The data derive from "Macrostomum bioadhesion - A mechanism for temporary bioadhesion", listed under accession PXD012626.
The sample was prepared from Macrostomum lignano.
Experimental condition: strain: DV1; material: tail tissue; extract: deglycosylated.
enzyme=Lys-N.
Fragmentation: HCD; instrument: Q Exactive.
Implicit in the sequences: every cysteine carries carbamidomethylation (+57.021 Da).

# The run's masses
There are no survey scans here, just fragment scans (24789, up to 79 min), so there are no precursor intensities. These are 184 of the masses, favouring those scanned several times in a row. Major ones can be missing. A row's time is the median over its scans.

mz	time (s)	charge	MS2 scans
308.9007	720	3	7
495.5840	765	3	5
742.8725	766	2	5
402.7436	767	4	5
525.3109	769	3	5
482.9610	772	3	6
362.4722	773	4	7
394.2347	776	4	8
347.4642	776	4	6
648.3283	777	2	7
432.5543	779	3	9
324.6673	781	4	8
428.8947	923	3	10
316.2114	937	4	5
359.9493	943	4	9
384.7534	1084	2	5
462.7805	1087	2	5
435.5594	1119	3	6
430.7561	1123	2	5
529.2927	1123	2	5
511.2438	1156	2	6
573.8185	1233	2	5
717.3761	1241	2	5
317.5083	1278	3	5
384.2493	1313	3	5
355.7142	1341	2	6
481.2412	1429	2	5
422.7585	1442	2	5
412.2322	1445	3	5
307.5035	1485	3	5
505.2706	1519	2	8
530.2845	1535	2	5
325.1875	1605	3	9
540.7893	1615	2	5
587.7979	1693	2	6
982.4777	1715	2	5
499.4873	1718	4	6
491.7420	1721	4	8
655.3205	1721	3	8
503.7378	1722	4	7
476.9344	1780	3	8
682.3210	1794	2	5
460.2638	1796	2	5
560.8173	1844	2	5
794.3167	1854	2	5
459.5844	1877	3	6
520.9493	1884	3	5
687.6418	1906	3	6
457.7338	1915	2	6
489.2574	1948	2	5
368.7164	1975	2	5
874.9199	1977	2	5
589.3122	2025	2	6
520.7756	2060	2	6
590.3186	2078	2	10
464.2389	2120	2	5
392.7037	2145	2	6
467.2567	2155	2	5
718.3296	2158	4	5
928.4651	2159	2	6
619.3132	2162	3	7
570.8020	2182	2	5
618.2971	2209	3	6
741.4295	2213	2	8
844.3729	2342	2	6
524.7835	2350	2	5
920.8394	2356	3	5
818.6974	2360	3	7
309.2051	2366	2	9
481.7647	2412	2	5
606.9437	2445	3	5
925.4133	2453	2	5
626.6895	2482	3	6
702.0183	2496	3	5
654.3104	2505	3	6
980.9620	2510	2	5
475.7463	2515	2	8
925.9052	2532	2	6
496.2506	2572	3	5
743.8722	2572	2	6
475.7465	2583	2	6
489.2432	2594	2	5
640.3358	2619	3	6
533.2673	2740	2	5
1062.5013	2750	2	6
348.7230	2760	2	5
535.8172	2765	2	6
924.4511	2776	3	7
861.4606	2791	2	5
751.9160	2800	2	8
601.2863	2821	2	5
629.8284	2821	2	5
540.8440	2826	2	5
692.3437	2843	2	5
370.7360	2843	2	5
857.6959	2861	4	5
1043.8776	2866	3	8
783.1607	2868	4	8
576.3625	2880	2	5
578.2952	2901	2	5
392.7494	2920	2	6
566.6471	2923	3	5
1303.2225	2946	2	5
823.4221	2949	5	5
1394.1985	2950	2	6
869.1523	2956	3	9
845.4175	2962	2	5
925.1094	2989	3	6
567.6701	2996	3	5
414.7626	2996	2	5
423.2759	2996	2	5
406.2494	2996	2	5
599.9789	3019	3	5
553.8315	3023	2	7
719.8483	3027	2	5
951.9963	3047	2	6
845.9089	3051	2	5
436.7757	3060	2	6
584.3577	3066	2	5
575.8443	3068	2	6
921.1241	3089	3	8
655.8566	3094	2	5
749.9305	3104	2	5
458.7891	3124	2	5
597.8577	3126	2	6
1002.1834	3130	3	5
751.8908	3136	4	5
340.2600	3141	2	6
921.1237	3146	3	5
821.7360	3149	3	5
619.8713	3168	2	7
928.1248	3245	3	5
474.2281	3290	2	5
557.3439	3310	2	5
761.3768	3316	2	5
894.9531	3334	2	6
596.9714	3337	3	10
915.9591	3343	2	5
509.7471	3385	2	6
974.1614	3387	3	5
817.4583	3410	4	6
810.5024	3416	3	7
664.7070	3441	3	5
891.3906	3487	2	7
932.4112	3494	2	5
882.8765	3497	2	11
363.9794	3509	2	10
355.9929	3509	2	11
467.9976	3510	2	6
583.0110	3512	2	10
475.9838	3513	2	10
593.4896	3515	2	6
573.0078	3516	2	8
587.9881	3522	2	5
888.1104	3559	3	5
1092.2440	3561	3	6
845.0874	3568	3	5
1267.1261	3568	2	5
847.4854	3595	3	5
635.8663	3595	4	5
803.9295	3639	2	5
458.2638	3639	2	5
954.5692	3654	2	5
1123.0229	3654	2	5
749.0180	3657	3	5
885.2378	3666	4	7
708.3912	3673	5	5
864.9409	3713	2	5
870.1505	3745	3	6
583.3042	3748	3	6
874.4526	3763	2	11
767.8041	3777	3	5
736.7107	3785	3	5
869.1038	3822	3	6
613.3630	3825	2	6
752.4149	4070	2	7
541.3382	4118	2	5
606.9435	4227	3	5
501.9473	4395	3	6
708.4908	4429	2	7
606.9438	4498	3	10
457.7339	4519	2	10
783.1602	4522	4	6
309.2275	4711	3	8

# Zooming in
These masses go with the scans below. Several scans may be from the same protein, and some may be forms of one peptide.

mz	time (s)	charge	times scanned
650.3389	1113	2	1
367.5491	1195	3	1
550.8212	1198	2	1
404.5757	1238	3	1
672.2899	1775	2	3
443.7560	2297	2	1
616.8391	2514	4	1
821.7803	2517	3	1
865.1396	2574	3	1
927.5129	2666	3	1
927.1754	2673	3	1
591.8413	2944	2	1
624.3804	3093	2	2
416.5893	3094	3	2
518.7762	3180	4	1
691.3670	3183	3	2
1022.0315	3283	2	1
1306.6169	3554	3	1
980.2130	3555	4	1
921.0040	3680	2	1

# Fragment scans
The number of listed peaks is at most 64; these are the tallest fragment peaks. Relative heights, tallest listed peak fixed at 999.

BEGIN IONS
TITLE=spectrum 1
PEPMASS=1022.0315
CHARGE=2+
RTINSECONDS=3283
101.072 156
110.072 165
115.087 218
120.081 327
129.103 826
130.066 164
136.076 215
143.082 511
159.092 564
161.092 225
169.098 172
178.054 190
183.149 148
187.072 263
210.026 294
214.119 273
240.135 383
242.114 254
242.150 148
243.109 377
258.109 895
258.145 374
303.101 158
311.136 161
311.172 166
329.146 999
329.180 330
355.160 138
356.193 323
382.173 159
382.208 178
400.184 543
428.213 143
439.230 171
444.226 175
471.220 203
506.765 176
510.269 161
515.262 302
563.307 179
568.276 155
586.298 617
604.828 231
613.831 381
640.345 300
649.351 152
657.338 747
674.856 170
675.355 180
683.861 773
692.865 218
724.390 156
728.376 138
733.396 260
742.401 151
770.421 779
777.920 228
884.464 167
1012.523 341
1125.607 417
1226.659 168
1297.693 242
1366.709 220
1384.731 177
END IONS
What each peak is: 161.092 -> y2 +AA, 258.145 -> b2 +KE, 444.226 -> b3 +W, 515.262 -> b4 +A, 586.298 -> b5 +A, 657.338 -> b6 +A, 770.421 -> b7 +I, 884.464 -> b8 +N, 1012.523 -> b9 +Q, 1125.607 -> b10 +L, 563.307 -> b10++, 1226.659 -> b11 +T, 613.831 -> b11++, 1297.693 -> b12 +A, 649.351 -> b12++, 1384.731 -> b13 +S, 692.865 -> b13++, 742.401 -> b14++ +V, 777.920 -> b15++ +A, 143.082 -> y2-H2O, 214.119 -> y3-H2O, 329.146 -> y4-H2O, 400.184 -> y5-H2O, 471.220 -> y6-H2O, 240.135 -> b2-H2O, 604.828 -> b11-H2O++, 640.345 -> b12-H2O++, 1366.709 -> b13-H2O, 683.861 -> b13-H2O++, 733.396 -> b14-H2O++, 187.072 -> int AD, 242.150 -> int QL, 243.109 -> int NQ, 258.109 -> int AAD, 329.180 -> int ASVA, 356.193 -> int INQ, 101.072 -> Imm-Q, 159.092 -> Imm-W
Ranked matches:
1. KEWAAAINQLTASVAAADAAA - 99%
Source protein: TPR_REGION domain-containing protein (A0A1I8GFV9)

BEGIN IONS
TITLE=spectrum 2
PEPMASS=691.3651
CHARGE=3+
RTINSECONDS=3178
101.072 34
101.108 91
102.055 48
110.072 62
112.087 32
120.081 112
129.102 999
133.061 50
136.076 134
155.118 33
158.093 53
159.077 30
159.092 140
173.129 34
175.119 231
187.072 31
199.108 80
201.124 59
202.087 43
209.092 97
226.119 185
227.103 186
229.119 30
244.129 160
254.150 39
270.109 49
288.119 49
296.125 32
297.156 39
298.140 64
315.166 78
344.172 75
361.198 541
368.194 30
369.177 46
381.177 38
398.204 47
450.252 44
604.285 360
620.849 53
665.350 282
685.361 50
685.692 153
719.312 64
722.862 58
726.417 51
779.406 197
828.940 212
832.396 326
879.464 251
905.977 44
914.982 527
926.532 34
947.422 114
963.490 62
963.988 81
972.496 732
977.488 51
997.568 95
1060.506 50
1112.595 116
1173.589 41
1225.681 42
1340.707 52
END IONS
What each peak is: 175.119 -> y1 +R, 361.198 -> y2 +W, 604.285 -> y4 +NE, 719.312 -> y5 +D, 832.396 -> y6 +L, 947.422 -> y7 +D, 1060.506 -> y8 +I, 1173.589 -> y9 +I, 665.350 -> y10++ +R, 722.862 -> y11++ +D, 779.406 -> y12++ +I, 828.940 -> y13++ +V, 879.464 -> y14++ +T, 914.982 -> y15++ +A, 972.496 -> y16++ +D, 244.129 -> b2 +KD, 315.166 -> b3 +A, 450.252 -> b8++, 620.849 -> b11++ +IID, 158.093 -> y1-NH3, 344.172 -> y2-NH3, 905.977 -> y15-H2O++, 963.490 -> y16-H2O++, 963.988 -> y16-NH3++, 226.119 -> b2-H2O, 227.103 -> b2-NH3, 297.156 -> b3-H2O, 298.140 -> b3-NH3, 398.204 -> b4-H2O, 101.108 -> a1, 685.361 -> p-H2O+++, 685.692 -> p-NH3+++, 159.077 -> int DA-CO, 173.129 -> int TV-CO, 187.072 -> int DA, 201.124 -> int TV, 229.119 -> int ID, 270.109 -> int DAT-H2O, 288.119 -> int DAT, 102.055 -> Imm-E, 112.087 -> Imm-R-NH3, 159.092 -> Imm-W
Ranked matches:
1. KDATVIDRIIDLDNEWR - 99%
Source protein: serine--tRNA ligase (A0A1I8JMP1)

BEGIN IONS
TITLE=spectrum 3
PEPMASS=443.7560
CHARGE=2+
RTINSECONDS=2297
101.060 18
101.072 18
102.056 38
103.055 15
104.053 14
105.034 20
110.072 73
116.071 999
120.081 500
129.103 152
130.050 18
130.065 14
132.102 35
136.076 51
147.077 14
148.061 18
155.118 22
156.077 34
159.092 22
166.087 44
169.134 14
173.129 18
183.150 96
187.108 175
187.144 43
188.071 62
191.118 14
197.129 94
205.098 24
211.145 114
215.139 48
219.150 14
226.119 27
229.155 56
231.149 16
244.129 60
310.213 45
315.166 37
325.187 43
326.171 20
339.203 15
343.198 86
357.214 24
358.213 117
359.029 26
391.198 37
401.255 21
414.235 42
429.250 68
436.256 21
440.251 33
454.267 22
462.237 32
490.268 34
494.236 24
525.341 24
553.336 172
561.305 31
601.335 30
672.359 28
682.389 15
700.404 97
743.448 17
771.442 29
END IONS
What each peak is: 116.071 -> y1 +P, 187.108 -> y2 +A, 244.129 -> b2 +KD, 343.198 -> b3 +V, 440.251 -> b4 +P, 553.336 -> b5 +I, 700.404 -> b6 +F, 771.442 -> b7 +A, 429.250 -> y4-H2O, 226.119 -> b2-H2O, 325.187 -> b3-H2O, 326.171 -> b3-NH3, 682.389 -> b6-H2O, 525.341 -> a5, 743.448 -> a7, 169.134 -> int VP-CO, 183.150 -> int PI-CO, 197.129 -> int VP, 211.145 -> int PI, 310.213 -> int VPI, 358.213 -> int PIF, 120.081 -> Imm-F
Ranked matches:
1. KDVPIFAP - 99%
Source protein: Uncharacterized protein (BOX15_Mlig008955g1, A0A267GSD7)

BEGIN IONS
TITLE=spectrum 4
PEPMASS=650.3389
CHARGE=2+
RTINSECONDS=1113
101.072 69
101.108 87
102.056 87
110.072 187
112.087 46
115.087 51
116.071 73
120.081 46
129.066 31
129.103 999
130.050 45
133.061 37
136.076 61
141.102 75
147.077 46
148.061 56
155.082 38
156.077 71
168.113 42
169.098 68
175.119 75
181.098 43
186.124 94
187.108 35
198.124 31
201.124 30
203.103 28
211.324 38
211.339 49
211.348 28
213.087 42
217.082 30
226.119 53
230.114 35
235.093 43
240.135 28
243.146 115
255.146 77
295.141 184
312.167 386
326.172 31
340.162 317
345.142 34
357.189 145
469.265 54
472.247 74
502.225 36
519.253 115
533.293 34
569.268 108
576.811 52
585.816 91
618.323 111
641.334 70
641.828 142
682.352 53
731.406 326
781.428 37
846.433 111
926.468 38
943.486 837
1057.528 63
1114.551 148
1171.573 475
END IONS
What each peak is: 148.061 -> y1 +E, 235.093 -> y2 +S, 519.253 -> y4 +RQ, 618.323 -> y5 +V, 731.406 -> y6 +L, 846.433 -> y7 +D, 943.486 -> y8 +P, 472.247 -> y8++, 1057.528 -> y9 +N, 1114.551 -> y10 +G, 1171.573 -> y11 +G, 186.124 -> b2 +KG, 243.146 -> b3 +G, 357.189 -> b4 +N, 569.268 -> b6 +PD, 682.352 -> b7 +L, 781.428 -> b8 +V, 469.265 -> b9++ +R, 533.293 -> b10++ +Q, 576.811 -> b11++ +S, 130.050 -> y1-H2O, 217.082 -> y2-H2O, 345.142 -> y3-H2O, 502.225 -> y4-NH3, 926.468 -> y8-NH3, 168.113 -> b2-H2O, 169.098 -> b2-NH3, 226.119 -> b3-NH3, 340.162 -> b4-NH3, 101.108 -> a1, 641.334 -> p-H2O++, 641.828 -> p-NH3++, 213.087 -> int PD, 326.172 -> int PDL, 101.072 -> Imm-Q, 102.056 -> Imm-E, 112.087 -> Imm-R-NH3
Ranked matches:
1. KGGNPDLVRQSE - 99%
Source protein: serine--tRNA ligase (A0A1I8JMP1)

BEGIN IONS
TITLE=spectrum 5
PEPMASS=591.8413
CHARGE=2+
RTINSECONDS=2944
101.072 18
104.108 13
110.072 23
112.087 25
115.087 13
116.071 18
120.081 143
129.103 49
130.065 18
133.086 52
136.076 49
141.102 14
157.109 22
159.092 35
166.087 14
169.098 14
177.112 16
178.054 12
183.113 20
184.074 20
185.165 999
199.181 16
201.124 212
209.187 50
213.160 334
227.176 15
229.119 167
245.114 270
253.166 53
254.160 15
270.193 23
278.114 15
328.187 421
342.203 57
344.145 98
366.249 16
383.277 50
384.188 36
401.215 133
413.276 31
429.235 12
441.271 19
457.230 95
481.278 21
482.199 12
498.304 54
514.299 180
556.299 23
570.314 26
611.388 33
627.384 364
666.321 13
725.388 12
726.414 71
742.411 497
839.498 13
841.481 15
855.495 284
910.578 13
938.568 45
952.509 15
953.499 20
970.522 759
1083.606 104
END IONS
What each peak is: 245.114 -> y2 +PE, 401.215 -> y3 +R, 514.299 -> y4 +L, 627.384 -> y5 +L, 742.411 -> y6 +D, 855.495 -> y7 +I, 970.522 -> y8 +D, 1083.606 -> y9 +L, 213.160 -> b2 +VL, 328.187 -> b3 +D, 441.271 -> b4 +I, 556.299 -> b5 +D, 938.568 -> b8 +LLR, 384.188 -> y3-NH3, 725.388 -> y6-NH3, 952.509 -> y8-H2O, 953.499 -> y8-NH3, 185.165 -> a2, 413.276 -> a4, 910.578 -> a8, 199.181 -> int LL-CO, 201.124 -> int LD-CO, 227.176 -> int LL, 229.119 -> int LD, 254.160 -> int RP, 270.193 -> int LR, 342.203 -> int LDI, 344.145 -> int DID, 383.277 -> int LLR, 457.230 -> int LDID, 498.304 -> int DLLR, 112.087 -> Imm-R-NH3
Ranked matches:
1. VLDIDLLRPE - 99%
Source protein: serine--tRNA ligase (A0A1I8JMP1)

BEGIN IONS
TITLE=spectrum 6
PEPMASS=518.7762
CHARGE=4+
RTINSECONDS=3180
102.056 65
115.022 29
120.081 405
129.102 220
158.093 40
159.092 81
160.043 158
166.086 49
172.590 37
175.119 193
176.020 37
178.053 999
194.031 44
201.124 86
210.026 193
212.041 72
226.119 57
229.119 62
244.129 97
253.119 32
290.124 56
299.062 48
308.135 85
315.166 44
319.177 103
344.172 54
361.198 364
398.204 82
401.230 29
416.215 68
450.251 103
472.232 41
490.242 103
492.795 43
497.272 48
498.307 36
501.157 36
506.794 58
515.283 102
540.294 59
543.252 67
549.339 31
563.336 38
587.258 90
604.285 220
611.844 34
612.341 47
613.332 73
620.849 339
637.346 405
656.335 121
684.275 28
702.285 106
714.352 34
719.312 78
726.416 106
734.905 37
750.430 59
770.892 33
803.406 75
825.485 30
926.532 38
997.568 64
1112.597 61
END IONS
Same neutral mass as scan 2, at another charge and at about the same time. Shared peaks include that scan's b2, b3, b8++, b11++, y1, y2, y4 and y5.
What each peak is: 175.119 -> y1 +R, 361.198 -> y2 +W, 490.242 -> y3 +E, 604.285 -> y4 +N, 719.312 -> y5 +D, 244.129 -> b2 +KD, 315.166 -> b3 +A, 416.215 -> b4 +T, 515.283 -> b5 +V, 450.251 -> b8++ +IDR, 506.794 -> b9++ +I, 563.336 -> b10++ +I, 620.849 -> b11++ +D, 734.905 -> b13++ +LD, 158.093 -> y1-NH3, 344.172 -> y2-NH3, 172.590 -> y2-NH3++, 472.232 -> y3-H2O, 587.258 -> y4-NH3, 702.285 -> y5-NH3, 714.352 -> y11-NH3++, 770.892 -> y12-NH3++, 226.119 -> b2-H2O, 398.204 -> b4-H2O, 497.272 -> b5-H2O, 611.844 -> b11-H2O++, 612.341 -> b11-NH3++, 201.124 -> int TV, 229.119 -> int ID, 498.307 -> int IDRI, 102.056 -> Imm-E, 159.092 -> Imm-W
Ranked matches:
1. KDATVIDRIIDLDNEWR - 99%
Source protein: serine--tRNA ligase (A0A1I8JMP1)

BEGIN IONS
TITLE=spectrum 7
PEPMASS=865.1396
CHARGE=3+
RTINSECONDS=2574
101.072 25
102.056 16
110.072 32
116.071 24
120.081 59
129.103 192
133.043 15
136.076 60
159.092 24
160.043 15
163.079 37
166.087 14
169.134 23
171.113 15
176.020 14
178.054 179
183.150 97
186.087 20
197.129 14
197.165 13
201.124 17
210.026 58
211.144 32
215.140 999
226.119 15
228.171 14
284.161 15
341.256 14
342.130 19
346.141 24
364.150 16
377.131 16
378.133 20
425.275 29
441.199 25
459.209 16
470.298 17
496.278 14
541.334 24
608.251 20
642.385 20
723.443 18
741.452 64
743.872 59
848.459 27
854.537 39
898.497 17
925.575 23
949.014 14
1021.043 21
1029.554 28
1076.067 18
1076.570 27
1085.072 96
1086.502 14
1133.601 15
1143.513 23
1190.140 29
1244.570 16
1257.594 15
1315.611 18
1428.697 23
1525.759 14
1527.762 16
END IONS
What each peak is: 215.140 -> y2 +PV, 425.275 -> y4 +PL, 228.171 -> b2 +KV, 341.256 -> b3 +L, 470.298 -> b4 +E, 541.334 -> b5 +A, 642.385 -> b6 +T, 741.452 -> b7 +V, 854.537 -> b8 +I, 925.575 -> b9 +A, 898.497 -> b17++, 949.014 -> b18++ +T, 1021.043 -> b20++ +SG, 1085.072 -> b21++ +Q, 1133.601 -> b22++ +P, 1190.140 -> b23++ +L, 197.129 -> y2-H2O, 211.144 -> b2-NH3, 723.443 -> b7-H2O, 1076.067 -> b21-H2O++, 1076.570 -> b21-NH3++, 186.087 -> int GQ, 201.124 -> int TV, 226.119 -> int QP, 101.072 -> Imm-Q, 102.056 -> Imm-E, 133.043 -> Imm-C(cam)
Ranked matches:
1. KVLEATVIATGPGRLCETSGQPLPV - 99%
Source protein: 10 kDa heat shock protein, mitochondrial (BOX15_Mlig015427g1, A0A267F8P0)

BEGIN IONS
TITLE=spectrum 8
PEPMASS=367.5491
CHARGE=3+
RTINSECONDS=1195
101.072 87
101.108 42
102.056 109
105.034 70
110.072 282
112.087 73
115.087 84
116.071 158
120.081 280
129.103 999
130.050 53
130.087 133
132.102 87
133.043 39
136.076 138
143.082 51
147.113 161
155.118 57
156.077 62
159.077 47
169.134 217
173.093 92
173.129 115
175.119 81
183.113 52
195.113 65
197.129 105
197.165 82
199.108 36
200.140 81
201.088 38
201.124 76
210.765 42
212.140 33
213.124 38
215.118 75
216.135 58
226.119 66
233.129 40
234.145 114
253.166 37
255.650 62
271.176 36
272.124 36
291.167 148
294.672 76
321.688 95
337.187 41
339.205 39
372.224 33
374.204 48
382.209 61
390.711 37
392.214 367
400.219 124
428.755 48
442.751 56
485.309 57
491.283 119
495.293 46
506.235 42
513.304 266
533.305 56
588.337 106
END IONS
What each peak is: 147.113 -> y1 +K, 234.145 -> y2 +S, 291.167 -> y3 +G, 392.214 -> y4 +T, 491.283 -> y5 +V, 588.337 -> y6 +P, 294.672 -> y6++, 200.140 -> b2 +KA, 271.176 -> b3 +A, 400.219 -> b4 +E, 513.304 -> b5 +L, 129.103 -> y1-H2O, 130.087 -> y1-NH3, 216.135 -> y2-H2O, 374.204 -> y4-H2O, 183.113 -> b2-NH3, 253.166 -> b3-H2O, 382.209 -> b4-H2O, 495.293 -> b5-H2O, 101.108 -> a1, 372.224 -> a4, 485.309 -> a5, 272.124 -> int AAE, 102.056 -> Imm-E
Ranked matches:
1. KAAELPVTGSK - 99%
Source protein: Eukaryotic translation initiation factor 3 subunit F (A0A1I8H6C5)

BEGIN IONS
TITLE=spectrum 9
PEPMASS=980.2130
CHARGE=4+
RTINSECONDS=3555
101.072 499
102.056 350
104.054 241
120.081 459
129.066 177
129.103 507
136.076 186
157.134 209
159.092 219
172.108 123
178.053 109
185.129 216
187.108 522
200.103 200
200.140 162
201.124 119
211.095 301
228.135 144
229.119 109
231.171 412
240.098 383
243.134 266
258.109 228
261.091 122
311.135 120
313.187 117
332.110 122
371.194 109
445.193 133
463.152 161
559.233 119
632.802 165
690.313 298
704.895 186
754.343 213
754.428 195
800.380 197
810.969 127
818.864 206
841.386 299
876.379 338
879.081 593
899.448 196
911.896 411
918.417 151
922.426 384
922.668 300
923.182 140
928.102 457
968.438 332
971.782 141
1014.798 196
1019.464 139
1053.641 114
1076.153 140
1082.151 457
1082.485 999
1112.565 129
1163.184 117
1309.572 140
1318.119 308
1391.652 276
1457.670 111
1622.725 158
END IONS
What each peak is: 231.171 -> y2 +LV, 632.802 -> b10++, 690.313 -> b11++ +D, 754.343 -> b12++ +Q, 818.864 -> b13++ +E, 876.379 -> b14++ +D, 911.896 -> b15++ +A, 968.438 -> b16++ +L, 841.386 -> b21+++, 1318.119 -> b22++ +L, 879.081 -> b22+++, 1391.652 -> b23++ +F, 928.102 -> b23+++, 971.782 -> b24+++ +M, 1014.798 -> b25+++ +E, 1622.725 -> b27++ +SD, 1082.151 -> b27+++, 313.187 -> int QAL, 332.110 -> int ESD, 371.194 -> int LEQ, 445.193 -> int ESDL, 463.152 -> int MESD, 101.072 -> Imm-Q, 102.056 -> Imm-E, 104.054 -> Imm-M, 120.081 -> Imm-F, 1082.485 -> b27+++ isotope
Ranked matches:
1. KQQVQQHEEEDQEDALTEARELFMESDLEQALV picked at isotope +2 - 90%
Source protein: TPR_REGION domain-containing protein (A0A1I8GFV9)

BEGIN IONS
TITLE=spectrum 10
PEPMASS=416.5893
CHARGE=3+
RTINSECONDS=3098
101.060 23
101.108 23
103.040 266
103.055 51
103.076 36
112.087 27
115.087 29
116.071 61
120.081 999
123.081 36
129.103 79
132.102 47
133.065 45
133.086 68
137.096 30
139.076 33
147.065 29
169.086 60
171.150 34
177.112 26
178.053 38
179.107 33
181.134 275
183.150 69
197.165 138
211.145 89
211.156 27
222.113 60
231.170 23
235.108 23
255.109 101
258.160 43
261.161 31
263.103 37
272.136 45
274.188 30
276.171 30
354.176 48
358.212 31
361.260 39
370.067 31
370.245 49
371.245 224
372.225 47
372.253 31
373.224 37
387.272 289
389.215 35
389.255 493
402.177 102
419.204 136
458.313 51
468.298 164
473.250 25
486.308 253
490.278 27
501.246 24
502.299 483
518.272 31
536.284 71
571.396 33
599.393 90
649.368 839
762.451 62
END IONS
What each peak is: 132.102 -> y1 +L, 231.170 -> y2 +V, 387.272 -> y3 +R, 502.299 -> y4 +D, 649.368 -> y5 +F, 762.451 -> y6 +L, 276.171 -> b2 +KF, 389.255 -> b3 +L, 486.308 -> b4 +P, 599.393 -> b5 +L, 370.245 -> y3-NH3, 258.160 -> b2-H2O, 371.245 -> b3-H2O, 372.225 -> b3-NH3, 468.298 -> b4-H2O, 101.108 -> a1, 361.260 -> a3, 458.313 -> a4, 571.396 -> a5, 183.150 -> int LP-CO, 211.145 -> int LP, 235.108 -> int FD-CO, 261.161 -> int FL, 263.103 -> int FD, 272.136 -> int DR, 358.212 -> int FLP, 419.204 -> int FDR, 518.272 -> int FDRV, 112.087 -> Imm-R-NH3, 120.081 -> Imm-F
Ranked matches:
1. KFLPLFDRVL - 99%
Source protein: 10 kDa heat shock protein, mitochondrial (BOX15_Mlig015427g1, A0A267F8P0)

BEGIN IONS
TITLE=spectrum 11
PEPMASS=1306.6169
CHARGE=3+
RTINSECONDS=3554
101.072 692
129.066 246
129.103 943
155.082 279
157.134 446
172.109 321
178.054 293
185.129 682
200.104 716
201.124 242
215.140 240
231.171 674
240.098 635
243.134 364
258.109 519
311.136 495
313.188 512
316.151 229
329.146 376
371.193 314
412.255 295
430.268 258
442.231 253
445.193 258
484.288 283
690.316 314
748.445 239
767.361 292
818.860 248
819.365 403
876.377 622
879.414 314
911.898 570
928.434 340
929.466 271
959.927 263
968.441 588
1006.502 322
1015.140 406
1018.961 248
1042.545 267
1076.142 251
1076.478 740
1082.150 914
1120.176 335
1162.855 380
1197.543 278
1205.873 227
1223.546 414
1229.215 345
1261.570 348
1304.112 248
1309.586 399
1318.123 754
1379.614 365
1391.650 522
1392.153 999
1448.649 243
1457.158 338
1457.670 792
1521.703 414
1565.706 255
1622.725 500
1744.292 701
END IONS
What each peak is: 231.171 -> y2 +LV, 430.268 -> y4 +QA, 484.288 -> b4, 1006.502 -> b8, 1379.614 -> b11 +EED, 690.316 -> b11++, 818.860 -> b13++ +QE, 876.377 -> b14++ +D, 911.898 -> b15++ +A, 968.441 -> b16++ +L, 1018.961 -> b17++ +T, 1261.570 -> b21++, 1318.123 -> b22++ +L, 1391.650 -> b23++ +F, 1457.158 -> b24++ +M, 1521.703 -> b25++ +E, 1622.725 -> b27++ +SD, 412.255 -> y4-H2O, 959.927 -> b16-NH3++, 1309.586 -> b22-NH3++, 1448.649 -> b24-NH3++, 311.136 -> int EQA-H2O, 313.188 -> int QAL, 316.151 -> int SDL, 329.146 -> int EQA, 371.193 -> int LEQ, 442.231 -> int LEQA, 445.193 -> int ESDL, 101.072 -> Imm-Q, 819.365 -> b13++ isotope, 1392.153 -> b23++ isotope, 1457.670 -> b24++ isotope
Ranked matches:
1. KQQVQQHEEEDQEDALTEARELFMESDLEQALV picked at isotope +2 - 99%
Source protein: TPR_REGION domain-containing protein (A0A1I8GFV9)

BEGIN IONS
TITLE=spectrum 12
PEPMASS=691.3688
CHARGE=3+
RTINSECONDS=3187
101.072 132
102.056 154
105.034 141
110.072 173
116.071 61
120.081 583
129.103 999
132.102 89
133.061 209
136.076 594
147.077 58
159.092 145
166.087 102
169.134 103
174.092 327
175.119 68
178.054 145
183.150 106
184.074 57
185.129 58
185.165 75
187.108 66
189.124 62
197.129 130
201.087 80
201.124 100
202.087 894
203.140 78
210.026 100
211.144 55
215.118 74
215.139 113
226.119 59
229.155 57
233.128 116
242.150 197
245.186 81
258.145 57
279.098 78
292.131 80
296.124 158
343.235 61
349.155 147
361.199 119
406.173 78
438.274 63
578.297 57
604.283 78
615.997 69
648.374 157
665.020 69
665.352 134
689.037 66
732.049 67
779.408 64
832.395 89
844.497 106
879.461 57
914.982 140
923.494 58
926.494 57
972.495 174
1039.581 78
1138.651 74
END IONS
The same neutral mass as scan 6, in a different charge state and at about the same time. The peaks in common include that scan's y1, y2 and y4.
What each peak is: 175.119 -> y1 +R, 361.199 -> y2 +W, 604.283 -> y4 +NE, 832.395 -> y6 +LD, 665.352 -> y10++, 779.408 -> y12++ +ID, 879.461 -> y14++ +TV, 914.982 -> y15++ +A, 972.495 -> y16++ +D, 258.145 -> b5++, 578.297 -> y9-H2O++, 226.119 -> b2-H2O, 102.056 -> Imm-E, 159.092 -> Imm-W
Ranked matches:
1. KDATVIDRIIDLDNEWR - 90%
Source protein: serine--tRNA ligase (A0A1I8JMP1)

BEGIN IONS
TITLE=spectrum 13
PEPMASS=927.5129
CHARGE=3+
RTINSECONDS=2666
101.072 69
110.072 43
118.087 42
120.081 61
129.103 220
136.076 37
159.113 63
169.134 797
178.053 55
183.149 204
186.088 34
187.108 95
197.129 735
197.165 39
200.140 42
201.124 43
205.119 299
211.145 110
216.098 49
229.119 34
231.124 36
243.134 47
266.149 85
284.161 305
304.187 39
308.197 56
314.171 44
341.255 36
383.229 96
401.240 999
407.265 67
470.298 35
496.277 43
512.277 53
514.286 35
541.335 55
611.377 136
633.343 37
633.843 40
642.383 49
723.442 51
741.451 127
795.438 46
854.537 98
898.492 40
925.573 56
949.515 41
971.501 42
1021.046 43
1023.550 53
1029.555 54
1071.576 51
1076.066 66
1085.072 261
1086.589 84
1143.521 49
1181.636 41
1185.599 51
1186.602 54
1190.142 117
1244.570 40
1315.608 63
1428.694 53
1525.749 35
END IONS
What each peak is: 118.087 -> y1 +V, 205.119 -> y2 +S, 304.187 -> y3 +V, 401.240 -> y4 +P, 611.377 -> y6 +PL, 341.255 -> b3 +KVL, 470.298 -> b4 +E, 541.335 -> b5 +A, 642.383 -> b6 +T, 741.451 -> b7 +V, 854.537 -> b8 +I, 925.573 -> b9 +A, 898.492 -> b17++, 1021.046 -> b20++ +TSG, 1085.072 -> b21++ +Q, 1190.142 -> b23++ +PL, 187.108 -> y2-H2O, 383.229 -> y4-H2O, 211.145 -> b2-NH3, 723.442 -> b7-H2O, 1076.066 -> b21-H2O++, 1181.636 -> b23-NH3++, 169.134 -> int PV-CO, 186.088 -> int GQ, 197.129 -> int PV, 201.124 -> int TV, 243.134 -> int LE, 266.149 -> int PVS-H2O, 284.161 -> int PVS, 308.197 -> int PLP, 314.171 -> int LEA, 407.265 -> int PLPV, 101.072 -> Imm-Q
Ranked matches:
1. KVLEATVIATGPGRLCETSGQPLPVSV picked at isotope +1 - 99%
Source protein: 10 kDa heat shock protein, mitochondrial (BOX15_Mlig015427g1, A0A267F8P0)

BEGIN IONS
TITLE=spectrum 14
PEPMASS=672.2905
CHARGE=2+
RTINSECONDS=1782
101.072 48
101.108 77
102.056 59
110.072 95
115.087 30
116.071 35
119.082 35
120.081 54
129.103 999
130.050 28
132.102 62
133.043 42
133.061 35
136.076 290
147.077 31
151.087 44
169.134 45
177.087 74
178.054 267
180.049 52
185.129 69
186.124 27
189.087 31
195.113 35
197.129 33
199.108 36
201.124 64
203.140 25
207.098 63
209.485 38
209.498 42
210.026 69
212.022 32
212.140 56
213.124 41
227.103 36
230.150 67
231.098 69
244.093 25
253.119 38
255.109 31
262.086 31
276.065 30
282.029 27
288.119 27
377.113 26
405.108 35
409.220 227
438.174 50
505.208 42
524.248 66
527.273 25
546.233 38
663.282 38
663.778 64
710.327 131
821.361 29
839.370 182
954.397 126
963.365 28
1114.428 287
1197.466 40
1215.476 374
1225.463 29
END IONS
What each peak is: -
Ranked matches: unknown

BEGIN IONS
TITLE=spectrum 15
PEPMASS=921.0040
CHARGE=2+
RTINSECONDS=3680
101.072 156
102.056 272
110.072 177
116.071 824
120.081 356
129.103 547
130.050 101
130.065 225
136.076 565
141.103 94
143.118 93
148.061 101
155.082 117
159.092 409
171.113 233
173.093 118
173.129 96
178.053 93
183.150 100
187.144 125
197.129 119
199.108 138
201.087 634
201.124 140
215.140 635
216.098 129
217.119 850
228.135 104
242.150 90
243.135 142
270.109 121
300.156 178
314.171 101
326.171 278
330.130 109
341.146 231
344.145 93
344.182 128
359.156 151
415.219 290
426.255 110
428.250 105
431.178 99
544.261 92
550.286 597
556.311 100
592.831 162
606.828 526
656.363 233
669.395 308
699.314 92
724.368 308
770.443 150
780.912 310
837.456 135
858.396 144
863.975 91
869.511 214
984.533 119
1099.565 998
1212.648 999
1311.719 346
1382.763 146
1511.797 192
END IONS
What each peak is: 116.071 -> y1 +P, 217.119 -> y2 +T, 428.250 -> b4, 556.311 -> b5 +Q, 669.395 -> b6 +I, 770.443 -> b7 +T, 869.511 -> b8 +V, 984.533 -> b9 +D, 1099.565 -> b10 +D, 550.286 -> b10++, 1212.648 -> b11 +L, 606.828 -> b11++, 1311.719 -> b12 +V, 656.363 -> b12++, 1382.763 -> b13 +A, 1511.797 -> b14 +E, 199.108 -> y2-H2O, 426.255 -> b8-H2O++, 143.118 -> int GL-CO, 171.113 -> int GL, 173.093 -> int AE-CO, 173.129 -> int TV-CO, 187.144 -> int IT-CO, 197.129 -> int IT-H2O, 201.087 -> int AE, 201.124 -> int TV, 215.140 -> int IT, 242.150 -> int QI, 243.135 -> int LE, 300.156 -> int GLE, 314.171 -> int AEI, 326.171 -> int EIT-H2O, 330.130 -> int VDD, 344.145 -> int DDL, 344.182 -> int EIT, 415.219 -> int AEIT, 431.178 -> int TVDD, 101.072 -> Imm-Q, 102.056 -> Imm-E
Ranked matches:
1. KGLEQITVDDLVAEITP - 99%
Source protein: Uncharacterized protein (BOX15_Mlig015358g1, A0A267EGZ7)

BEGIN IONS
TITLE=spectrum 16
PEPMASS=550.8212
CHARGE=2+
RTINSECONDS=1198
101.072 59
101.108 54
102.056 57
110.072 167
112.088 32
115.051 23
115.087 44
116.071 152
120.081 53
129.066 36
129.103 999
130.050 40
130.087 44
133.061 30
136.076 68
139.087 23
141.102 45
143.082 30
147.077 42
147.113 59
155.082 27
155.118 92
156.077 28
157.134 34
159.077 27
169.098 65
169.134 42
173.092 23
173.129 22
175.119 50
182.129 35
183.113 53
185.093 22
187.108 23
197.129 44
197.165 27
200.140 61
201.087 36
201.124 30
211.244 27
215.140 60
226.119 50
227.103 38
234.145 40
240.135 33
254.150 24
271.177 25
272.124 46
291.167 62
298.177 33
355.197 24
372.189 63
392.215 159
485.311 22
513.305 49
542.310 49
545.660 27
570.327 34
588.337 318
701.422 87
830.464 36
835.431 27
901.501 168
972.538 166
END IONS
Same neutral mass as scan 8, in a different charge state and at about the same time. Recurring here: scan 8's b2, b3, b5, y1, y2, y3, y4 and y6.
What each peak is: 147.113 -> y1 +K, 234.145 -> y2 +S, 291.167 -> y3 +G, 392.215 -> y4 +T, 588.337 -> y6 +PV, 701.422 -> y7 +L, 830.464 -> y8 +E, 901.501 -> y9 +A, 972.538 -> y10 +A, 200.140 -> b2 +KA, 271.177 -> b3 +A, 513.305 -> b5 +EL, 129.103 -> y1-H2O, 130.087 -> y1-NH3, 570.327 -> y6-H2O, 182.129 -> b2-H2O, 183.113 -> b2-NH3, 254.150 -> b3-NH3, 101.108 -> a1, 485.311 -> a5, 542.310 -> p-NH3++, 272.124 -> int AAE, 298.177 -> int PVT, 355.197 -> int PVTG, 102.056 -> Imm-E
Ranked matches:
1. KAAELPVTGSK - 99%
Source protein: Eukaryotic translation initiation factor 3 subunit F (A0A1I8H6C5)

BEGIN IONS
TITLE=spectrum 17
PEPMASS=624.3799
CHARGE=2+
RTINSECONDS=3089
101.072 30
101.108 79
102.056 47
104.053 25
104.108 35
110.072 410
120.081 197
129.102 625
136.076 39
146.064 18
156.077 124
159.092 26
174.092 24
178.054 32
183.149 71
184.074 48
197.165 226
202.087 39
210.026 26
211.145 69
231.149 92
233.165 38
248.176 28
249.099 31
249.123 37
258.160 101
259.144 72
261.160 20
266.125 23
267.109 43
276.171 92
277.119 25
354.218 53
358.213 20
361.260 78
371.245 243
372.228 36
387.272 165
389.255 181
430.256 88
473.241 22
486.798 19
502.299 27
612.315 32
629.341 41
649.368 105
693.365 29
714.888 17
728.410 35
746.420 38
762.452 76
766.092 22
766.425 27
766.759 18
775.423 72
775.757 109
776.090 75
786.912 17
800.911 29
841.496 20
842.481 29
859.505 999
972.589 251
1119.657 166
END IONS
The same neutral mass as scan 10, at another charge and at about the same time. The peaks in common include that scan's b2, b3, y3, y4, y5 and y6.
What each peak is: 387.272 -> y3 +RVL, 502.299 -> y4 +D, 649.368 -> y5 +F, 762.452 -> y6 +L, 859.505 -> y7 +P, 430.256 -> y7++, 972.589 -> y8 +L, 486.798 -> y8++, 1119.657 -> y9 +F, 276.171 -> b2 +KF, 389.255 -> b3 +L, 841.496 -> y7-H2O, 842.481 -> y7-NH3, 258.160 -> b2-H2O, 259.144 -> b2-NH3, 371.245 -> b3-H2O, 372.228 -> b3-NH3, 101.108 -> a1, 248.176 -> a2, 361.260 -> a3, 183.149 -> int LP-CO, 211.145 -> int LP, 233.165 -> int FL-CO, 261.160 -> int FL, 358.213 -> int FLP, 473.241 -> int PLFD, 629.341 -> int PLFDR, 728.410 -> int PLFDRV, 120.081 -> Imm-F
Ranked matches:
1. KFLPLFDRVL - 99%
Source protein: 10 kDa heat shock protein, mitochondrial (BOX15_Mlig015427g1, A0A267F8P0)

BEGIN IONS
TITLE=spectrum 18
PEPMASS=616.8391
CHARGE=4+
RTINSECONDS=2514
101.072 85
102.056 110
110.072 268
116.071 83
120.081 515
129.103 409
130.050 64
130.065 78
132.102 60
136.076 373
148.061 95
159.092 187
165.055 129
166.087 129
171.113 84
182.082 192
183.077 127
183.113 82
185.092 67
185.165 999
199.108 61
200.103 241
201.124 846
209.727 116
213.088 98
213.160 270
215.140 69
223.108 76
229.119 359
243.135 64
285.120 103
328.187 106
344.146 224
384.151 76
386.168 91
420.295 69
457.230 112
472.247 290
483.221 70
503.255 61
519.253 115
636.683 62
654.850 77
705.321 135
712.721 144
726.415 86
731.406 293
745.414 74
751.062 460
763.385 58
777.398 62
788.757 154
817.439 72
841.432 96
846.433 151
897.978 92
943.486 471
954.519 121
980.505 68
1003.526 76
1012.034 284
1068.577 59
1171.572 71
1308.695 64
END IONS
What each peak is: 148.061 -> y1 +E, 519.253 -> y4 +RQS, 731.406 -> y6 +LV, 846.433 -> y7 +D, 943.486 -> y8 +P, 472.247 -> y8++, 1171.572 -> y11 +GGN, 763.385 -> y14++ +PEK, 841.432 -> y15++ +R, 897.978 -> y16++ +L, 954.519 -> y17++ +L, 636.683 -> y17+++, 1012.034 -> y18++ +D, 1068.577 -> y19++ +I, 712.721 -> y19+++, 751.062 -> y20+++ +D, 788.757 -> y21+++ +L, 213.160 -> b2 +VL, 328.187 -> b3 +D, 130.050 -> y1-H2O, 1003.526 -> y18-NH3++, 185.165 -> a2, 185.092 -> int PD-CO, 201.124 -> int LD-CO, 213.088 -> int PD, 229.119 -> int LD, 344.146 -> int DID, 384.151 -> int GNPD, 457.230 -> int LDID, 101.072 -> Imm-Q, 102.056 -> Imm-E
Ranked matches:
1. VLDIDLLRPEKGGNPDLVRQSE picked at isotope +1 - 99%
Source protein: serine--tRNA ligase (A0A1I8JMP1)

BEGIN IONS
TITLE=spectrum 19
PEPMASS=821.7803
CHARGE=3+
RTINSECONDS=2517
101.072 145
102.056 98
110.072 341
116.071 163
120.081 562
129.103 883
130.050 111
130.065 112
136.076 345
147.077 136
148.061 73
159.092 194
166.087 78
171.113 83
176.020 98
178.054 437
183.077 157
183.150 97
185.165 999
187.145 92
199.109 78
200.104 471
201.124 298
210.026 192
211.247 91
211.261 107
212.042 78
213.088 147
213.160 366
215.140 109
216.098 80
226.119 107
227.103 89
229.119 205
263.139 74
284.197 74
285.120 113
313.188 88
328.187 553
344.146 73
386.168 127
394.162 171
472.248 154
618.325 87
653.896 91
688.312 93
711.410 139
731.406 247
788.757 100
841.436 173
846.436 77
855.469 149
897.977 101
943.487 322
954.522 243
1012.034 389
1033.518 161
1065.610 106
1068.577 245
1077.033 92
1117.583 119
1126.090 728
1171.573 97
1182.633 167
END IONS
Against scan 4, this peptide measures about 1163.66 Da heavier. Recurring here: scan 4's y1, y5, y6, y7, y8, y8++ and y11.
What each peak is: 148.061 -> y1 +E, 618.325 -> y5, 731.406 -> y6 +L, 846.436 -> y7 +D, 943.487 -> y8 +P, 472.248 -> y8++, 1171.573 -> y11 +GGN, 841.436 -> y15++, 897.977 -> y16++ +L, 954.522 -> y17++ +L, 1012.034 -> y18++ +D, 1068.577 -> y19++ +I, 1126.090 -> y20++ +D, 1182.633 -> y21++ +L, 788.757 -> y21+++, 213.160 -> b2 +VL, 328.187 -> b3 +D, 130.050 -> y1-H2O, 1117.583 -> y20-NH3++, 185.165 -> a2, 199.109 -> int PE-CO, 201.124 -> int LD-CO, 213.088 -> int PD, 216.098 -> int QS, 227.103 -> int PE, 229.119 -> int LD, 344.146 -> int DID, 101.072 -> Imm-Q, 102.056 -> Imm-E
Ranked matches:
1. VLDIDLLRPEKGGNPDLVRQSE - 99%
Source protein: serine--tRNA ligase (A0A1I8JMP1)

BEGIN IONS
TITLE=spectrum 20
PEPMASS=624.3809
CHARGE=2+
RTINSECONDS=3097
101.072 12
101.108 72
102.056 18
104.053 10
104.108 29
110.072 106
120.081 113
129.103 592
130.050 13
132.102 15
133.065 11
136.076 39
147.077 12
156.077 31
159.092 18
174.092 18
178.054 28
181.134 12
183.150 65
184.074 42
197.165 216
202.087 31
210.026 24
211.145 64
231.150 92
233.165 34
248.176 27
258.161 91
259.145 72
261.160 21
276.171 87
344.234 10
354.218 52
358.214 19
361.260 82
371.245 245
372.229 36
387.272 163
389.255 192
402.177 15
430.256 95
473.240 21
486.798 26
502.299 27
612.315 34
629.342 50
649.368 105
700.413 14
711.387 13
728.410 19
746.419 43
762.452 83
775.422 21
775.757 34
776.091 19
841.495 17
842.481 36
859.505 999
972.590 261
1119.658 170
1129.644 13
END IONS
The same neutral mass as scan 10, in a different charge state and at about the same time. The peaks in common include that scan's b2, b3, y1, y3, y4, y5 and y6.
What each peak is: 132.102 -> y1 +L, 387.272 -> y3 +RV, 502.299 -> y4 +D, 649.368 -> y5 +F, 762.452 -> y6 +L, 859.505 -> y7 +P, 430.256 -> y7++, 972.590 -> y8 +L, 486.798 -> y8++, 1119.658 -> y9 +F, 276.171 -> b2 +KF, 389.255 -> b3 +L, 841.495 -> y7-H2O, 842.481 -> y7-NH3, 258.161 -> b2-H2O, 259.145 -> b2-NH3, 371.245 -> b3-H2O, 372.229 -> b3-NH3, 101.108 -> a1, 248.176 -> a2, 361.260 -> a3, 183.150 -> int LP-CO, 211.145 -> int LP, 233.165 -> int FL-CO, 261.160 -> int FL, 358.214 -> int FLP, 473.240 -> int PLFD, 629.342 -> int PLFDR, 728.410 -> int PLFDRV, 120.081 -> Imm-F
Ranked matches:
1. KFLPLFDRVL - 99%
Source protein: 10 kDa heat shock protein, mitochondrial (BOX15_Mlig015427g1, A0A267F8P0)

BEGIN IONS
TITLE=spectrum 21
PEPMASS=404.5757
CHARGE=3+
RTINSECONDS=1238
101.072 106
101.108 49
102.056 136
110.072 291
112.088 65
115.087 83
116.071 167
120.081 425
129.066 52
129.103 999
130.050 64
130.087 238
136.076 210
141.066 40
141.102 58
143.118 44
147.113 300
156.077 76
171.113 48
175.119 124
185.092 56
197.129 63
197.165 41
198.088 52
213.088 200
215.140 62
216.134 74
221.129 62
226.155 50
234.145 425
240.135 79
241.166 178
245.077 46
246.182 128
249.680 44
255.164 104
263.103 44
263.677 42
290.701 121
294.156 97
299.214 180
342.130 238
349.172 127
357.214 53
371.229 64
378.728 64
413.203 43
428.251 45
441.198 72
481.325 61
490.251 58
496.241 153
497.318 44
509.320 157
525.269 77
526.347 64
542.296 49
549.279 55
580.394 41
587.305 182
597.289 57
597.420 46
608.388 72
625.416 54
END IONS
What each peak is: 147.113 -> y1 +K, 246.182 -> y2 +V, 490.251 -> y4 +DE, 587.305 -> y5 +P, 294.156 -> y5++, 526.347 -> b5, 263.677 -> b5++, 625.416 -> b6 +V, 129.103 -> y1-H2O, 130.087 -> y1-NH3, 357.214 -> y3-H2O, 509.320 -> b5-NH3, 255.164 -> b5-NH3++, 608.388 -> b6-NH3, 101.108 -> a1, 597.420 -> a6, 342.130 -> int PDE, 441.198 -> int VPDE, 102.056 -> Imm-E, 112.088 -> Imm-R-NH3
Ranked matches:
1. KGRALVPDEVK - 98%
Source protein: Uncharacterized protein (BOX15_Mlig015358g1, A0A267EGZ7)
Likely interfering peptide: KEIGNATFDSK [z=3] - 234.145 -> y2, 349.172 -> y3, 371.229 -> b3, 428.251 -> b4, 496.241 -> y4, 542.296 -> b5, 597.289 -> y5

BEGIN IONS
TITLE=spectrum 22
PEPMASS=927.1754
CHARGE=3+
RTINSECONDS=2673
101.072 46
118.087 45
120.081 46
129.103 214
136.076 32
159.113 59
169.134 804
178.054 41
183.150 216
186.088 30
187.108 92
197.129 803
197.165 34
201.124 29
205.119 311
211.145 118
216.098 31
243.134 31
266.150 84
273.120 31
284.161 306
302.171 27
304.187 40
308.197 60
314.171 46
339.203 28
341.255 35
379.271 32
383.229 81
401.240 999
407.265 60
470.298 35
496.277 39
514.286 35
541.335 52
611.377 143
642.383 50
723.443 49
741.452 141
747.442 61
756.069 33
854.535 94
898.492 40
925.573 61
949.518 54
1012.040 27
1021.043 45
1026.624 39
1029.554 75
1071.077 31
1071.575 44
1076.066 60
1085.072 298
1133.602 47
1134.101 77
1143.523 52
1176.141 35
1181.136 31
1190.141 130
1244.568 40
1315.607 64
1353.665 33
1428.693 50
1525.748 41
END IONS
Relative to scan 7, the neutral mass is about 186.11 Da heavier. Shared peaks include that scan's b7, b8, b9, b17++, b20++, b21++, b22++ and b23++. Shifted by that mass: scan 7's y2 to 401.240 (y4 here), y4 to 611.377 (y6 here).
What each peak is: 118.087 -> y1 +V, 205.119 -> y2 +S, 304.187 -> y3 +V, 401.240 -> y4 +P, 611.377 -> y6 +PL, 341.255 -> b3 +KVL, 470.298 -> b4 +E, 541.335 -> b5 +A, 642.383 -> b6 +T, 741.452 -> b7 +V, 854.535 -> b8 +I, 925.573 -> b9 +A, 1026.624 -> b10 +T, 898.492 -> b17++, 1021.043 -> b20++ +TSG, 1085.072 -> b21++ +Q, 1133.602 -> b22++ +P, 1190.141 -> b23++ +L, 187.108 -> y2-H2O, 383.229 -> y4-H2O, 211.145 -> b2-NH3, 723.443 -> b7-H2O, 1012.040 -> b20-H2O++, 1076.066 -> b21-H2O++, 1181.136 -> b23-H2O++, 169.134 -> int PV-CO, 186.088 -> int GQ, 197.129 -> int PV, 201.124 -> int TV, 243.134 -> int LE, 266.150 -> int PVS-H2O, 273.120 -> int SGQ, 284.161 -> int PVS, 308.197 -> int PLP, 314.171 -> int LEA, 339.203 -> int QPL, 407.265 -> int PLPV, 101.072 -> Imm-Q, 1134.101 -> b22++ isotope
Ranked matches:
1. KVLEATVIATGPGRLCETSGQPLPVSV - 99%
Source protein: 10 kDa heat shock protein, mitochondrial (BOX15_Mlig015427g1, A0A267F8P0)

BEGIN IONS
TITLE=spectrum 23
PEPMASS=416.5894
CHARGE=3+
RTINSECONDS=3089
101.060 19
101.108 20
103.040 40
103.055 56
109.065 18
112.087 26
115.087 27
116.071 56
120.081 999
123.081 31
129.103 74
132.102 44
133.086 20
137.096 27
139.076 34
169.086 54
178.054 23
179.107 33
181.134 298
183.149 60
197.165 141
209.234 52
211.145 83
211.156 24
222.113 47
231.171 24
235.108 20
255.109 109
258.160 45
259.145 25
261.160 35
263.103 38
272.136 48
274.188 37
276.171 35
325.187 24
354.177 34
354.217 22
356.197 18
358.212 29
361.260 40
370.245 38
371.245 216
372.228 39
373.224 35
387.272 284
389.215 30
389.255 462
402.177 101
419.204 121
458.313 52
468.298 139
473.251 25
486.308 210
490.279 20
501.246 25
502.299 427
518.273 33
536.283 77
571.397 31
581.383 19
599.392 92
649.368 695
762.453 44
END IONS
The same precursor as scan 10 and at about the same time. The peaks in common include that scan's b4, b5, y1, y2, y3, y4, y5 and y6.
What each peak is: 132.102 -> y1 +L, 231.171 -> y2 +V, 387.272 -> y3 +R, 502.299 -> y4 +D, 649.368 -> y5 +F, 325.187 -> y5++, 762.453 -> y6 +L, 276.171 -> b2 +KF, 389.255 -> b3 +L, 486.308 -> b4 +P, 599.392 -> b5 +L, 370.245 -> y3-NH3, 258.160 -> b2-H2O, 259.145 -> b2-NH3, 371.245 -> b3-H2O, 372.228 -> b3-NH3, 468.298 -> b4-H2O, 581.383 -> b5-H2O, 101.108 -> a1, 361.260 -> a3, 458.313 -> a4, 571.397 -> a5, 183.149 -> int LP-CO, 211.145 -> int LP, 235.108 -> int FD-CO, 261.160 -> int FL, 263.103 -> int FD, 272.136 -> int DR, 358.212 -> int FLP, 419.204 -> int FDR, 518.273 -> int FDRV, 112.087 -> Imm-R-NH3, 120.081 -> Imm-F
Ranked matches:
1. KFLPLFDRVL - 99%
Source protein: 10 kDa heat shock protein, mitochondrial (BOX15_Mlig015427g1, A0A267F8P0)

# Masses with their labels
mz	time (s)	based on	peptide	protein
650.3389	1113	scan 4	KGGNPDLVRQSE	serine--tRNA ligase (A0A1I8JMP1)
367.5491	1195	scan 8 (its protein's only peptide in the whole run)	KAAELPVTGSK	Eukaryotic translation initiation factor 3 subunit F (A0A1I8H6C5) (rests on one peptide)
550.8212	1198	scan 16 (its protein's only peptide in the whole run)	KAAELPVTGSK	Eukaryotic translation initiation factor 3 subunit F (A0A1I8H6C5) (rests on one peptide)
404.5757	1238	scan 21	KGRALVPDEVK	Uncharacterized protein (A0A267EGZ7)
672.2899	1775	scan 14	unlabelled	-
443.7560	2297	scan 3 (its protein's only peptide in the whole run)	KDVPIFAP	Uncharacterized protein (A0A267GSD7) (rests on one peptide)
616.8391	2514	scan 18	VLDIDLLRPEKGGNPDLVRQSE picked at isotope +1	serine--tRNA ligase (A0A1I8JMP1)
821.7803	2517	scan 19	VLDIDLLRPEKGGNPDLVRQSE	serine--tRNA ligase (A0A1I8JMP1)
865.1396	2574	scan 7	KVLEATVIATGPGRLCETSGQPLPV	10 kDa heat shock protein, mitochondrial (A0A267F8P0)
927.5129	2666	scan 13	KVLEATVIATGPGRLCETSGQPLPVSV picked at isotope +1	10 kDa heat shock protein, mitochondrial (A0A267F8P0)
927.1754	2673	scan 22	KVLEATVIATGPGRLCETSGQPLPVSV	10 kDa heat shock protein, mitochondrial (A0A267F8P0)
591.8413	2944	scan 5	VLDIDLLRPE	serine--tRNA ligase (A0A1I8JMP1)
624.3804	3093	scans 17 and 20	KFLPLFDRVL	10 kDa heat shock protein, mitochondrial (A0A267F8P0)
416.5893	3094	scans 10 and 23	KFLPLFDRVL	10 kDa heat shock protein, mitochondrial (A0A267F8P0)
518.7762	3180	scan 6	KDATVIDRIIDLDNEWR	serine--tRNA ligase (A0A1I8JMP1)
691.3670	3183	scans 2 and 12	KDATVIDRIIDLDNEWR	serine--tRNA ligase (A0A1I8JMP1)
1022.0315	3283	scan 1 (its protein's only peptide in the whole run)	KEWAAAINQLTASVAAADAAA	TPR_REGION domain-containing protein (A0A1I8GFV9) (rests on one peptide)
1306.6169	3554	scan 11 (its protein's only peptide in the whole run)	KQQVQQHEEEDQEDALTEARELFMESDLEQALV picked at isotope +2	TPR_REGION domain-containing protein (A0A1I8GFV9) (rests on one peptide)
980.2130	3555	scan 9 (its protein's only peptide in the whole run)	KQQVQQHEEEDQEDALTEARELFMESDLEQALV picked at isotope +2	TPR_REGION domain-containing protein (A0A1I8GFV9) (rests on one peptide)
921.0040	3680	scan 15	KGLEQITVDDLVAEITP	Uncharacterized protein (A0A267EGZ7)

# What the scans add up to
- Scans 1, 9 and 11: 2 peptides of TPR_REGION domain-containing protein (A0A1I8GFV9). These scans cover residues 5-37 and 71-91 of its 299 residues.
- Scans 2, 4, 5, 6, 12, 18 and 19: 4 peptides of serine--tRNA ligase (A0A1I8JMP1). These scans cover residues 2-23 and 28-44 of its 484 residues.
- Scans 7, 10, 13, 17, 20, 22 and 23: 3 peptides of 10 kDa heat shock protein, mitochondrial (BOX15_Mlig015427g1, A0A267F8P0). These scans cover residues 19-28 and 51-77 of its 114 residues.
- Scans 15 and 21: 2 peptides of Uncharacterized protein (BOX15_Mlig015358g1, A0A267EGZ7). These scans cover residues 55-82 of its 101 residues.